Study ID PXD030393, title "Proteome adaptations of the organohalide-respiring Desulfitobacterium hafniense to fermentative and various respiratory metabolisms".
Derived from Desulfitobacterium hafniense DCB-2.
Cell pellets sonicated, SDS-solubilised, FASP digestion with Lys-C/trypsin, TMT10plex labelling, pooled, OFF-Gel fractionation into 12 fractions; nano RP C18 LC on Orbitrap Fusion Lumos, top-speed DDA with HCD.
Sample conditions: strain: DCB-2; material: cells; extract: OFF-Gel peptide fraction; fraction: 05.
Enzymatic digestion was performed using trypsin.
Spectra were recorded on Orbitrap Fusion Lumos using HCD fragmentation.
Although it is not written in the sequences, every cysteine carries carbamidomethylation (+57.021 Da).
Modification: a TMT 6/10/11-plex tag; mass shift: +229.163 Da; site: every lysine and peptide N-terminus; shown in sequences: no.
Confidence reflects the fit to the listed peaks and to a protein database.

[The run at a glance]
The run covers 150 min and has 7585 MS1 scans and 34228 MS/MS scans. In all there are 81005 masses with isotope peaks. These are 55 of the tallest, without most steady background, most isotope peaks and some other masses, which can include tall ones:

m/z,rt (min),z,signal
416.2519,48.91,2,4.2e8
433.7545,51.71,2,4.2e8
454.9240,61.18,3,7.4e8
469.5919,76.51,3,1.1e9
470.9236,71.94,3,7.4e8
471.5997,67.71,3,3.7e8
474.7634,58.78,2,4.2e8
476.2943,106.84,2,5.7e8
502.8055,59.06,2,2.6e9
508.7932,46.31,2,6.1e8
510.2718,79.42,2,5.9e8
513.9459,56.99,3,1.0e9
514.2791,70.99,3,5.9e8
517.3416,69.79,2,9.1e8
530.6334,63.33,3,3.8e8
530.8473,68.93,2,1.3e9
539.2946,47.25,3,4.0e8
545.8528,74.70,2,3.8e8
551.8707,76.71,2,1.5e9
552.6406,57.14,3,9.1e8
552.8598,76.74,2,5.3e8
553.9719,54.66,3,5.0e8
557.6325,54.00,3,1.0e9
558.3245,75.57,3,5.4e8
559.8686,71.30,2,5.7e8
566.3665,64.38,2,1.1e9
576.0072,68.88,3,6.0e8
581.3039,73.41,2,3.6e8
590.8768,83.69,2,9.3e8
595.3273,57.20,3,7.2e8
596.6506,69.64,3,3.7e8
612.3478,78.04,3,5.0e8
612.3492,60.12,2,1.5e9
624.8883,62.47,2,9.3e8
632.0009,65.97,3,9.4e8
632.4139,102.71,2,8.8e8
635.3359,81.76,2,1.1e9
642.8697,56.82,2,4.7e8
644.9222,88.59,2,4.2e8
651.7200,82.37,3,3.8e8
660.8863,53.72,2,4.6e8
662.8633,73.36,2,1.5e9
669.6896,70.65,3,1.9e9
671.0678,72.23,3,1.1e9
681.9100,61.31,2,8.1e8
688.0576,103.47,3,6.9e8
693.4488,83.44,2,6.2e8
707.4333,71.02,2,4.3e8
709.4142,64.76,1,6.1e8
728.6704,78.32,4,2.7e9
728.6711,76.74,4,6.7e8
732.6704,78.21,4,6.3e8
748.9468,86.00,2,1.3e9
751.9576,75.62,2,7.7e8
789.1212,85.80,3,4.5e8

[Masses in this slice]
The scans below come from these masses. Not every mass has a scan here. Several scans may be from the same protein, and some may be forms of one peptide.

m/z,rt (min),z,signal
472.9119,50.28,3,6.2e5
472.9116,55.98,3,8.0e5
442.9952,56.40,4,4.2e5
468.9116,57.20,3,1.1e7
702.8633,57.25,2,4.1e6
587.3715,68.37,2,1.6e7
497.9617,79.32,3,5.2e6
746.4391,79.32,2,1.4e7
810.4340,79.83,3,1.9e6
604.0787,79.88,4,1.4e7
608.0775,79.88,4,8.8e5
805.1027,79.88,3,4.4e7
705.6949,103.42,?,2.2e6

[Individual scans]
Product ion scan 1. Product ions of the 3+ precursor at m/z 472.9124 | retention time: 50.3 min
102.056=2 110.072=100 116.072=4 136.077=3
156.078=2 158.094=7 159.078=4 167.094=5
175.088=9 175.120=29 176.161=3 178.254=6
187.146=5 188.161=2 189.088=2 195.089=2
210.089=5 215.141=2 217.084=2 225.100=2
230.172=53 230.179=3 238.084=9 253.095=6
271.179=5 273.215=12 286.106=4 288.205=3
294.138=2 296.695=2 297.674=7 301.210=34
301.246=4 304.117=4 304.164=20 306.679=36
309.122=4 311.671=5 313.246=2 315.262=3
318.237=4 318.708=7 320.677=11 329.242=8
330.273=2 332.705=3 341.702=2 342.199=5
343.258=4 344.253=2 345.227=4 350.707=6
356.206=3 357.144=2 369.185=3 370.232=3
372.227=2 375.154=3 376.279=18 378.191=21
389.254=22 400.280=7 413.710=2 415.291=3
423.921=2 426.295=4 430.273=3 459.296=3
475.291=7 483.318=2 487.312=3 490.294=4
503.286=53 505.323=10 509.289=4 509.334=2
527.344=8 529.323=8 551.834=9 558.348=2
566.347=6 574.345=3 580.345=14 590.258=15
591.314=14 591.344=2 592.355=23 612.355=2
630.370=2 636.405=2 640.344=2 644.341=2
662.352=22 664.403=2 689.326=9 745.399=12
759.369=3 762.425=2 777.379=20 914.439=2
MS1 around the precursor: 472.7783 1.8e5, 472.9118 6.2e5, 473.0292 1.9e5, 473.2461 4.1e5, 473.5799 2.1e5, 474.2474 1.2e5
Explained peaks: 175.120 y1 | 288.205 y2 | 389.254 y3 | 591.314 y5 | 662.352 y6 | 777.379 y7 | 914.439 y8 | 301.210 b1 | 503.286 b2 | 640.344 b3 | 320.677 b3²⁺ | 378.191 b4²⁺ | 413.710 b5²⁺ | 158.094 y1-NH3 | 271.179 y2-NH3 | 372.227 y3-NH3 | 644.341 y6-H2O | 759.369 y7-H2O | 311.671 b3-H2O²⁺ | 369.185 b4-H2O²⁺ | 273.215 a1 | 475.291 a2 | 612.355 a3 | 159.078 AS internal | 187.146 TI-CO internal | 189.088 DT-CO internal | 215.141 TI internal | 217.084 DT internal | 225.100 HD-CO internal | 253.095 HD internal | 286.106 SDT-H2O internal | 304.117 SDT internal | 375.154 ASDT internal | 110.072 immonium H | 230.172 cleaved tag
Candidates, best first: {"AW[Oxidation]HDASDTIR": "high, 90%"}
Source protein: Alkyl hydroperoxide reductase C (Dhaf_0476, B8FTZ4)

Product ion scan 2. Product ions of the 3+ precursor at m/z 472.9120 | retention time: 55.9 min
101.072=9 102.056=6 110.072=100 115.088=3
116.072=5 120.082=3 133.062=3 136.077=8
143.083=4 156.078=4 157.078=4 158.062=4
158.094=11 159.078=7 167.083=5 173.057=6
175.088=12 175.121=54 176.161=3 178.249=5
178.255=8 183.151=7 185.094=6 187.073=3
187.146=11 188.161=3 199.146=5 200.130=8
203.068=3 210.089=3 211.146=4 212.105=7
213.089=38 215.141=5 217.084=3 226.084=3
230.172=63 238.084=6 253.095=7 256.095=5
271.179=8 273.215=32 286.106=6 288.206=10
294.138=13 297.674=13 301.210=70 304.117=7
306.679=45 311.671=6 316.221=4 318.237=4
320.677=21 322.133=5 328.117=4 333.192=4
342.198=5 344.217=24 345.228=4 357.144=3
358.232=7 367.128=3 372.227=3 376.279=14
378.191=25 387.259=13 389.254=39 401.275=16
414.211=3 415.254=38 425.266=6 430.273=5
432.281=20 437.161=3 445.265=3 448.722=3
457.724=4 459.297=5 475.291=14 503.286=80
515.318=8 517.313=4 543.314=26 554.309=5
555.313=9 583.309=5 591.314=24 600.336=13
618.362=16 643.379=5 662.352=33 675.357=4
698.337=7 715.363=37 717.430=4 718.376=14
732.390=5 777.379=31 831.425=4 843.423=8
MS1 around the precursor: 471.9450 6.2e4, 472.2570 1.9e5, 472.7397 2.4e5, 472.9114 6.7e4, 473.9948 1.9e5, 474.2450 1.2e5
The same precursor as scan 1, but 6 min later. Shared peaks include that scan's b3²⁺, b4²⁺, y1, y2, y3, y5, y6 and y7.
Explained peaks: 175.121 y1 | 288.206 y2 | 389.254 y3 | 591.314 y5 | 662.352 y6 | 777.379 y7 | 457.724 y8²⁺ | 301.210 b1 | 503.286 b2 | 320.677 b3²⁺ | 378.191 b4²⁺ | 158.094 y1-NH3 | 271.179 y2-NH3 | 372.227 y3-NH3 | 448.722 y8-H2O²⁺ | 311.671 b3-H2O²⁺ | 273.215 a1 | 475.291 a2 | 159.078 AS internal | 187.073 DA internal | 187.146 TI-CO internal | 203.068 SD internal | 215.141 TI internal | 217.084 DT internal | 253.095 HD internal | 286.106 SDT-H2O internal | 304.117 SDT internal | 110.072 immonium H | 230.172 cleaved tag
Candidates, best first: {"AW[Oxidation]HDASDTIR": "high, 90%"}
Source protein: Alkyl hydroperoxide reductase C (Dhaf_0476, B8FTZ4)

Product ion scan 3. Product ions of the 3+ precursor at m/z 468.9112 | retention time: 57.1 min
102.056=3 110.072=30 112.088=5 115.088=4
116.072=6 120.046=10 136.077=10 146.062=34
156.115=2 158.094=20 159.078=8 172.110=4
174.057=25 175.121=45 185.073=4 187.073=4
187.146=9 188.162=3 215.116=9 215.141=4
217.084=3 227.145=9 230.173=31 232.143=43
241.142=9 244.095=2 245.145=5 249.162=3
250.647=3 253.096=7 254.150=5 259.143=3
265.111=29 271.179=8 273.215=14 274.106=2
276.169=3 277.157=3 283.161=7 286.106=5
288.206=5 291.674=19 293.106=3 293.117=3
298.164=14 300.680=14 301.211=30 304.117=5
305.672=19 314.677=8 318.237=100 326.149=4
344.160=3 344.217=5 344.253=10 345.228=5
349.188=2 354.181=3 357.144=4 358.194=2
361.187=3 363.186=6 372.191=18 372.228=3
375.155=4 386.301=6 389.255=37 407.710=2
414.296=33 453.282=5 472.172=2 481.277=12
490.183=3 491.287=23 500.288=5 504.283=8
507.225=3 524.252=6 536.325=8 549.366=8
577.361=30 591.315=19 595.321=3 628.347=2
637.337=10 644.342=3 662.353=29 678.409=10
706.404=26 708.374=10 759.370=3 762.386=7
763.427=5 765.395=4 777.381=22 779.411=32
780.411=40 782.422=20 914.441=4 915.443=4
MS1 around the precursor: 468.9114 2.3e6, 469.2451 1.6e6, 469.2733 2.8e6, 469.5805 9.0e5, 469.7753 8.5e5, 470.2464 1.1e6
Against scan 2, this peptide measures about 12.00 Da lighter. Shared peaks include scan 2's b1, y1, y2, y3, y5, y6 and y7. Shifted by that mass, divided by the ion's charge: that scan's b2 to 491.287, b3²⁺ to 314.677, b4²⁺ to 372.191.
Explained peaks: 175.121 y1 | 288.206 y2 | 389.255 y3 | 504.283 y4 | 591.315 y5 | 662.353 y6 | 777.381 y7 | 914.441 y8 | 301.211 b1 | 491.287 b2 | 628.347 b3 | 314.677 b3²⁺ | 372.191 b4²⁺ | 407.710 b5²⁺ | 158.094 y1-NH3 | 271.179 y2-NH3 | 372.228 y3-NH3 | 644.342 y6-H2O | 759.370 y7-H2O | 305.672 b3-H2O²⁺ | 363.186 b4-H2O²⁺ | 273.215 a1 | 274.106 DAS internal | 286.106 SDT-H2O internal | 304.117 SDT internal | 375.155 ASDT internal | 110.072 immonium H | 112.088 immonium R-NH3 | 230.173 cleaved tag | 915.443 y8 M+1
Candidates, best first: {"AW[Trp->Kynurenin]HDASDTIR": "high, 90%"}
Source protein: Alkyl hydroperoxide reductase C (Dhaf_0476, B8FTZ4)

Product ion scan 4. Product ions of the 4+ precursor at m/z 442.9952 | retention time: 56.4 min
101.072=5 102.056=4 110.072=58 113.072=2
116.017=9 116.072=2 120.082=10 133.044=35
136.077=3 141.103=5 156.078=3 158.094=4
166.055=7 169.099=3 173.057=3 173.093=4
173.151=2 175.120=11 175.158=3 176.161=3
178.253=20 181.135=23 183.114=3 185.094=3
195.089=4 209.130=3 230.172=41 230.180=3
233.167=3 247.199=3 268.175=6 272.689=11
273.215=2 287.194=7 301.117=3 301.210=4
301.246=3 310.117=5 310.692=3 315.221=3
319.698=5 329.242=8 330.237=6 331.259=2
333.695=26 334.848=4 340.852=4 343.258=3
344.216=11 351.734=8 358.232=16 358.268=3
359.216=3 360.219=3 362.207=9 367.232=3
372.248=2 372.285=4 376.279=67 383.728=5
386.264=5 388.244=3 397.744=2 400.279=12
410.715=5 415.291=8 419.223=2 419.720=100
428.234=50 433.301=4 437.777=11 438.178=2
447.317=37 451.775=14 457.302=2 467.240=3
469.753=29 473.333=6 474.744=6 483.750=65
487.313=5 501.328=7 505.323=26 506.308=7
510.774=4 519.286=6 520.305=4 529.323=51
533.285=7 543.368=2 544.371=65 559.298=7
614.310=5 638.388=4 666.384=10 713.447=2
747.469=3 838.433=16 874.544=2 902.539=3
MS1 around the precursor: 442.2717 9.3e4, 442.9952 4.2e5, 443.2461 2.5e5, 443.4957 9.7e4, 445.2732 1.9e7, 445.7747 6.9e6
Explained peaks: 376.279 y1 | 447.317 y2 | 544.371 y3 | 272.689 y3²⁺ | 329.242 b1 | 400.279 b2 | 529.323 b3 | 666.384 b4 | 333.695 b4²⁺ | 362.207 b5²⁺ | 838.433 b6 | 419.720 b6²⁺ | 483.750 b7²⁺ | 533.285 b8²⁺ | 358.268 y1-H2O | 410.715 b6-H2O²⁺ | 474.744 b7-H2O²⁺ | 301.246 a1 | 372.285 a2 | 501.328 a3 | 638.388 a4 | 141.103 PA-CO internal | 169.099 PA internal | 173.057 GD internal | 195.089 HG internal | 301.117 GDQ internal | 310.117 HGD internal | 438.178 HGDQ internal | 101.072 immonium Q | 102.056 immonium E | 110.072 immonium H | 133.044 immonium C(cam) | 230.172 cleaved tag
Candidates, best first: {"VAEHGDQVCPAK": "very high, 99%"}
Source protein: Alkyl hydroperoxide reductase C (Dhaf_0476, B8FTZ4)

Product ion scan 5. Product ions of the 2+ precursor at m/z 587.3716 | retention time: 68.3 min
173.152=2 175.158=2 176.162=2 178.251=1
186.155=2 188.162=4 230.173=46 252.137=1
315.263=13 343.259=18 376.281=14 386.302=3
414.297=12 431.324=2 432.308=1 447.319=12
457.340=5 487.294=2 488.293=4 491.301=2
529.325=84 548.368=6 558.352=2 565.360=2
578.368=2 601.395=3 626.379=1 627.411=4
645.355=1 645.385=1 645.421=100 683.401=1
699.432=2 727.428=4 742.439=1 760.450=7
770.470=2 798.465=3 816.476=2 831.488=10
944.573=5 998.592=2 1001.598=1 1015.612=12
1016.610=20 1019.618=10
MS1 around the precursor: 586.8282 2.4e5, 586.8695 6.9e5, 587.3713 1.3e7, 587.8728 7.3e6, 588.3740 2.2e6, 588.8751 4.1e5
Explained peaks: 376.281 y1 | 447.319 y2 | 548.368 y3 | 645.421 y4 | 760.450 y5 | 831.488 y6 | 343.259 b1 | 414.297 b2 | 529.325 b3 | 626.379 b4 | 727.428 b5 | 798.465 b6 | 627.411 y4-H2O | 742.439 y5-H2O | 315.263 a1 | 386.302 a2 | 699.432 a5 | 770.470 a6 | 578.368 precursor-H2O²⁺ | 230.173 cleaved tag
Candidates, best first: {"LADPTAK": "very high, 99%"}
Source protein: Alkyl hydroperoxide reductase C (Dhaf_0476, B8FTZ4)

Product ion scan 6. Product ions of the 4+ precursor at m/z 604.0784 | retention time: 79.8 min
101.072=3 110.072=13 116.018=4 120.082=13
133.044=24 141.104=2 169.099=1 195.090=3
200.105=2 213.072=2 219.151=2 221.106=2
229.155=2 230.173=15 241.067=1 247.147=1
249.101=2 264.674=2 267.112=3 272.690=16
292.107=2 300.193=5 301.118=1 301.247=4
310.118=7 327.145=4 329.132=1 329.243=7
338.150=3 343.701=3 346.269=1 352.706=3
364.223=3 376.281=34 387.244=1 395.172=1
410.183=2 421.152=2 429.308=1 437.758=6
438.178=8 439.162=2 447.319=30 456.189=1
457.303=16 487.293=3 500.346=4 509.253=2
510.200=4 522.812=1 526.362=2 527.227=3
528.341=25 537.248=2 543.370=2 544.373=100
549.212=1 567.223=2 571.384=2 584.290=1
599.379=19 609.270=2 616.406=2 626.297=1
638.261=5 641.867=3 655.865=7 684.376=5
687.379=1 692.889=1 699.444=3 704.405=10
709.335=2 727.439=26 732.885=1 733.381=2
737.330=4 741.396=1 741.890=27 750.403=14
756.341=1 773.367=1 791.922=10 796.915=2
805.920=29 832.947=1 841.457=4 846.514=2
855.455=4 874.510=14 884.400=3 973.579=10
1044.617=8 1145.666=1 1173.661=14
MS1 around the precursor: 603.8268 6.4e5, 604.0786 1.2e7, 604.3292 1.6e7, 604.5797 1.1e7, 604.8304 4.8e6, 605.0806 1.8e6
Compared with scan 4, this peptide measures about 644.33 Da heavier. Shared peaks include scan 4's b1, y1, y2, y3 and y3²⁺. Shifted by that mass, divided by the ion's charge: scan 4's b2 to 1044.617 (b8 here), b3 to 1173.661 (b9 here), b4²⁺ to 655.865 (b10²⁺ here), b5²⁺ to 684.376 (b11²⁺ here), b6²⁺ to 741.890 (b12²⁺ here).
Explained peaks: 376.281 y1 | 447.319 y2 | 544.373 y3 | 272.690 y3²⁺ | 704.405 y4 | 352.706 y4²⁺ | 329.243 b1 | 457.303 b2 | 528.341 b3 | 599.379 b4 | 727.439 b5 | 874.510 b6 | 973.579 b7 | 1044.617 b8 | 1173.661 b9 | 655.865 b10²⁺ | 684.376 b11²⁺ | 741.890 b12²⁺ | 805.920 b13²⁺ | 855.455 b14²⁺ | 526.362 y3-H2O | 687.379 y4-NH3 | 732.885 b12-H2O²⁺ | 733.381 b12-NH3²⁺ | 796.915 b13-H2O²⁺ | 301.247 a1 | 429.308 a2 | 500.346 a3 | 571.384 a4 | 699.444 a5 | 846.514 a6 | 1145.666 a9 | 141.104 PA-CO internal | 169.099 PA internal | 195.090 HG internal | 200.105 QA internal | 219.151 FV-CO internal | 247.147 FV internal | 249.101 EH-H2O internal | 267.112 EH internal | 301.118 GDQ internal | 310.118 HGD internal | 329.132 CPA internal | 338.150 AEH internal | 395.172 AEHG internal | 438.178 HGDQ internal | 439.162 EHGD internal | 101.072 immonium Q | 110.072 immonium H | 120.082 immonium F | 133.044 immonium C(cam) | 230.173 cleaved tag
Candidates, best first: {"VQAAQFVAEHGDQVCPAK": "very high, 99%"}
Source protein: Alkyl hydroperoxide reductase C (Dhaf_0476, B8FTZ4)

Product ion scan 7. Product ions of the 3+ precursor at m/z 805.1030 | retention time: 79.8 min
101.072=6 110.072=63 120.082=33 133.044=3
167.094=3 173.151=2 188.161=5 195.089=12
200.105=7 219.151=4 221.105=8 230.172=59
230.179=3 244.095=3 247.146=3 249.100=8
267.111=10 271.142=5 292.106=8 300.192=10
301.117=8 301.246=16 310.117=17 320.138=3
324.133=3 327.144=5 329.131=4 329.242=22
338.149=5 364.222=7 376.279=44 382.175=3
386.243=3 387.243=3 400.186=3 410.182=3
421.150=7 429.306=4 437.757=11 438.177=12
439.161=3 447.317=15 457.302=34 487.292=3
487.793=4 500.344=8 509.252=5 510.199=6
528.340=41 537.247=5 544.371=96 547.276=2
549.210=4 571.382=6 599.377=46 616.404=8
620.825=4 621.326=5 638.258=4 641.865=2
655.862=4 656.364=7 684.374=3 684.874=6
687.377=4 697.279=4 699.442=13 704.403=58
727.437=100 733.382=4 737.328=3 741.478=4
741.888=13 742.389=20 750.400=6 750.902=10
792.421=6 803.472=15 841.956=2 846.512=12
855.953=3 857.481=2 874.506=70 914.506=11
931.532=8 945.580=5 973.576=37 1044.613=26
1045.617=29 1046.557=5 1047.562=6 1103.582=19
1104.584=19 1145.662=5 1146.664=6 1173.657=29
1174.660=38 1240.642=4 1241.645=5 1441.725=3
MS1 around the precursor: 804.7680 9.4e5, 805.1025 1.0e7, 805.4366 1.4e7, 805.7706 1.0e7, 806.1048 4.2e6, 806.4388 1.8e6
The same neutral mass as scan 6, in a different charge state and at about the same time. Recurring here: that scan's b9, b10²⁺, b11²⁺, b12²⁺, y1, y2, y3 and y4.
Explained peaks: 376.279 y1 | 447.317 y2 | 544.371 y3 | 704.403 y4 | 803.472 y5 | 931.532 y6 | 1046.557 y7 | 1103.582 y8 | 1240.642 y9 | 620.825 y9²⁺ | 329.242 b1 | 457.302 b2 | 528.340 b3 | 599.377 b4 | 727.437 b5 | 874.506 b6 | 973.576 b7 | 1044.613 b8 | 1173.657 b9 | 655.862 b10²⁺ | 684.374 b11²⁺ | 741.888 b12²⁺ | 687.377 y4-NH3 | 914.506 y6-NH3 | 857.481 b6-NH3 | 301.246 a1 | 429.306 a2 | 500.344 a3 | 571.382 a4 | 699.442 a5 | 846.512 a6 | 945.580 a7 | 1145.662 a9 | 167.094 HG-CO internal | 195.089 HG internal | 200.105 QA internal | 219.151 FV-CO internal | 244.095 DQ internal | 247.146 FV internal | 249.100 EH-H2O internal | 267.111 EH internal | 271.142 QAA internal | 301.117 GDQ internal | 310.117 HGD internal | 320.138 AEH-H2O internal | 324.133 EHG internal | 329.131 CPA internal | 338.149 AEH internal | 400.186 GDQV internal | 438.177 HGDQ internal | 439.161 EHGD internal | 101.072 immonium Q | 110.072 immonium H | 120.082 immonium F | 133.044 immonium C(cam) | 230.172 cleaved tag | 621.326 y9²⁺ M+1 | 742.389 b12²⁺ M+1 | 1045.617 b8 M+1 | 1104.584 y8 M+1 | 1146.664 a9 M+1 | 1174.660 b9 M+1 | 1241.645 y9 M+1
Candidates, best first: {"VQAAQFVAEHGDQVCPAK": "very high, 99%"}
Source protein: Alkyl hydroperoxide reductase C (Dhaf_0476, B8FTZ4)

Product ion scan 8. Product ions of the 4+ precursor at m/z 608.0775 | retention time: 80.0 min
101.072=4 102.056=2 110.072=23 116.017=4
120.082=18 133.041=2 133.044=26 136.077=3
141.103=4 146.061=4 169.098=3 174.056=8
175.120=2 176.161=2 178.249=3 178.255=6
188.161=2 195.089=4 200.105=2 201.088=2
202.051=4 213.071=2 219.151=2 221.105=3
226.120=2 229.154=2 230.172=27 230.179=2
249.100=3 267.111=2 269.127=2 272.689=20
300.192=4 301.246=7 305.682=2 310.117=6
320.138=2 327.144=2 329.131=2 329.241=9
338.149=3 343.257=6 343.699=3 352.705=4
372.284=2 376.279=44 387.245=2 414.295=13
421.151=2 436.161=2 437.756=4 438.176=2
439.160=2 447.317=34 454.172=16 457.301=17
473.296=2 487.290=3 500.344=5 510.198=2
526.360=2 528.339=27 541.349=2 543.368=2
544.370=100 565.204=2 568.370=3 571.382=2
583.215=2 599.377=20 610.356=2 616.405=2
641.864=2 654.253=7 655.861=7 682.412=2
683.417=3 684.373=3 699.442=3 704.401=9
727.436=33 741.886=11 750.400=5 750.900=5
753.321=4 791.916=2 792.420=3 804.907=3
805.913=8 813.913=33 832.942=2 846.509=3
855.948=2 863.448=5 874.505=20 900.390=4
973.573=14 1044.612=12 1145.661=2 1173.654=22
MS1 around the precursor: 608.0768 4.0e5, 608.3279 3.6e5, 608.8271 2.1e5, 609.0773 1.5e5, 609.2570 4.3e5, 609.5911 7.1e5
Explained peaks: no ion series assigned
Candidates, best first: no confident match

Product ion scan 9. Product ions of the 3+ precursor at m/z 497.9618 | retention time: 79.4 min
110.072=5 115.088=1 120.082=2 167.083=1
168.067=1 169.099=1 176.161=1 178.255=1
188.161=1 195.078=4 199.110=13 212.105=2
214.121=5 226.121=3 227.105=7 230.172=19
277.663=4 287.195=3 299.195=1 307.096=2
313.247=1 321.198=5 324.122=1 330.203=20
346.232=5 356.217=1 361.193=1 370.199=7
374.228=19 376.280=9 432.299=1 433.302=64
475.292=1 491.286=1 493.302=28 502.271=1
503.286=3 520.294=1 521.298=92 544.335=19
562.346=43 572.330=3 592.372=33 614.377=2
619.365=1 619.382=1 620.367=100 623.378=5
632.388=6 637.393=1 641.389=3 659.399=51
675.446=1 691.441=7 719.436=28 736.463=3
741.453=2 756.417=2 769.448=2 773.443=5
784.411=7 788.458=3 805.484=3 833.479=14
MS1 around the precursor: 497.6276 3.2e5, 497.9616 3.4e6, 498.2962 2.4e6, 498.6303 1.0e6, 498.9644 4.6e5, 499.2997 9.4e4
Explained peaks: 376.280 y1 | 433.302 y2 | 562.346 y3 | 659.399 y4 | 330.203 y4²⁺ | 773.443 y5 | 287.195 b1 | 374.228 b2 | 521.298 b3 | 620.367 b4 | 719.436 b5 | 833.479 b6 | 544.335 y3-H2O | 641.389 y4-H2O | 321.198 y4-H2O²⁺ | 756.417 y5-NH3 | 356.217 b2-H2O | 503.286 b3-H2O | 346.232 a2 | 493.302 a3 | 592.372 a4 | 691.441 a5 | 805.484 a6 | 199.110 PE-CO internal | 212.105 NP internal | 214.121 VN internal | 227.105 PE internal | 120.082 immonium F | 230.172 cleaved tag
Candidates, best first: {"GSFVVNPEGK": "very high, 99%"}
Source protein: Alkyl hydroperoxide reductase C (Dhaf_0476, B8FTZ4)

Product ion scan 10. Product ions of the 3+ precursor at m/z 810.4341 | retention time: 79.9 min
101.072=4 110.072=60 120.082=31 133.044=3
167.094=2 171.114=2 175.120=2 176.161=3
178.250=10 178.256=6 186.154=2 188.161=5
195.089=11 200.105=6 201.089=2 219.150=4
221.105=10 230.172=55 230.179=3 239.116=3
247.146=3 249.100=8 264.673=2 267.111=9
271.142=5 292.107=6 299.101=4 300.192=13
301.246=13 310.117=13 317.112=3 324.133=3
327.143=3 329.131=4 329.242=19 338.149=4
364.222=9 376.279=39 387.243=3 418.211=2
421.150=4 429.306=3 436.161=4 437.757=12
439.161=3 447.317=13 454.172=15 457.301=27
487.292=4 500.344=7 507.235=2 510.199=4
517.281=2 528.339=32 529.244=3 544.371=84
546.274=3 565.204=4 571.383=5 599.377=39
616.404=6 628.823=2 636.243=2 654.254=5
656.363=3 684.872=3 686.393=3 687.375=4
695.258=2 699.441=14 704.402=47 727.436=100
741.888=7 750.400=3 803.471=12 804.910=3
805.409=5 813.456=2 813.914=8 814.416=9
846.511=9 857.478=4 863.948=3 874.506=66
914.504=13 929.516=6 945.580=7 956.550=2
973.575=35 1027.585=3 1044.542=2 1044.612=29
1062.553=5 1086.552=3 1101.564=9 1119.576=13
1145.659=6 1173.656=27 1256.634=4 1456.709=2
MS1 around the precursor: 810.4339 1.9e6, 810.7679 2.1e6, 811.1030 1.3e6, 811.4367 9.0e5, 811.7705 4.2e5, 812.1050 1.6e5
Explained peaks: no ion series assigned
Candidates, best first: unassigned

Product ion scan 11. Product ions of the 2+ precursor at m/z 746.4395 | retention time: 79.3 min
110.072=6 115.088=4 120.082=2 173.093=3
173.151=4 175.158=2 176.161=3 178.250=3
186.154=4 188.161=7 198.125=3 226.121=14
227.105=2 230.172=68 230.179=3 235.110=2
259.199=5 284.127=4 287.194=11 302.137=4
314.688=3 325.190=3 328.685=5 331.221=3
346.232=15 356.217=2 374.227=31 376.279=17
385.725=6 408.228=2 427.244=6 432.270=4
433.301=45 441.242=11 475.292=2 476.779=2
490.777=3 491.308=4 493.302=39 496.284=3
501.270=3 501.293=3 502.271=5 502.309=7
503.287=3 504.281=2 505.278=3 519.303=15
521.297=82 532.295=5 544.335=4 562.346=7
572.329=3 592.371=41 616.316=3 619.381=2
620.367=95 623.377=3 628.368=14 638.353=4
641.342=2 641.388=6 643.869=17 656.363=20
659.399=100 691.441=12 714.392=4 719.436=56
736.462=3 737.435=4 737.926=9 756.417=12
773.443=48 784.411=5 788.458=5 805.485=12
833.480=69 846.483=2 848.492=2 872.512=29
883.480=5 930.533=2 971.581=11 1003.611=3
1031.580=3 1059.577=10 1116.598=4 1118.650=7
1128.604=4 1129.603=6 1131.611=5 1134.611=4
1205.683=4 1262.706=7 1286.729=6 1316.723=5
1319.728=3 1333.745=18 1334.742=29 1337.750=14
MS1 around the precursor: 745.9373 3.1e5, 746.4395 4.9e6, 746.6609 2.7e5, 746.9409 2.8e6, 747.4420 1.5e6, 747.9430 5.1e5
The same neutral mass as scan 9, in a different charge state and at about the same time. The peaks in common include that scan's b4, b5, b6, y1, y2, y3, y4 and y5.
Explained peaks: 376.279 y1 | 433.301 y2 | 562.346 y3 | 659.399 y4 | 773.443 y5 | 872.512 y6 | 971.581 y7 | 1118.650 y8 | 1205.683 y9 | 287.194 b1 | 374.227 b2 | 521.297 b3 | 620.367 b4 | 719.436 b5 | 833.480 b6 | 930.533 b7 | 1059.577 b8 | 1116.598 b9 | 544.335 y3-H2O | 641.388 y4-H2O | 756.417 y5-NH3 | 356.217 b2-H2O | 503.287 b3-H2O | 259.199 a1 | 346.232 a2 | 493.302 a3 | 592.371 a4 | 691.441 a5 | 805.485 a6 | 1031.580 a8 | 737.435 precursor-H2O²⁺ | 737.926 precursor-NH3²⁺ | 227.105 PE internal | 235.110 SF internal | 284.127 PEG internal | 120.082 immonium F | 230.172 cleaved tag
Candidates, best first: {"GSFVVNPEGK": "very high, 99%"}
Source protein: Alkyl hydroperoxide reductase C (Dhaf_0476, B8FTZ4)

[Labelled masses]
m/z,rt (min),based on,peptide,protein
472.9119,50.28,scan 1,AW[Oxidation]HDASDTIR,Alkyl hydroperoxide reductase C (B8FTZ4)
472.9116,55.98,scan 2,AW[Oxidation]HDASDTIR,Alkyl hydroperoxide reductase C (B8FTZ4)
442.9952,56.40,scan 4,VAEHGDQVCPAK,Alkyl hydroperoxide reductase C (B8FTZ4)
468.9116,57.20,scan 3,AW[Trp->Kynurenin]HDASDTIR,Alkyl hydroperoxide reductase C (B8FTZ4)
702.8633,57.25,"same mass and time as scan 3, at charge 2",AW[Trp->Kynurenin]HDASDTIR,Alkyl hydroperoxide reductase C (B8FTZ4)
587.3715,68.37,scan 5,LADPTAK,Alkyl hydroperoxide reductase C (B8FTZ4)
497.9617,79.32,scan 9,GSFVVNPEGK,Alkyl hydroperoxide reductase C (B8FTZ4)
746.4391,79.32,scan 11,GSFVVNPEGK,Alkyl hydroperoxide reductase C (B8FTZ4)
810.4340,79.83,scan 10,no label,-
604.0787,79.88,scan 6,VQAAQFVAEHGDQVCPAK,Alkyl hydroperoxide reductase C (B8FTZ4)
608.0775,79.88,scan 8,no label,-
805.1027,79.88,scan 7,VQAAQFVAEHGDQVCPAK,Alkyl hydroperoxide reductase C (B8FTZ4)
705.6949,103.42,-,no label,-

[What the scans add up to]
- Scans 1, 2, 3, 4, 5, 6, 7, 9 and 11: 5 peptides of Alkyl hydroperoxide reductase C (Dhaf_0476, B8FTZ4). These scans cover residues 81-90, 97-103, 121-130 and 152-169 of its 187 residues.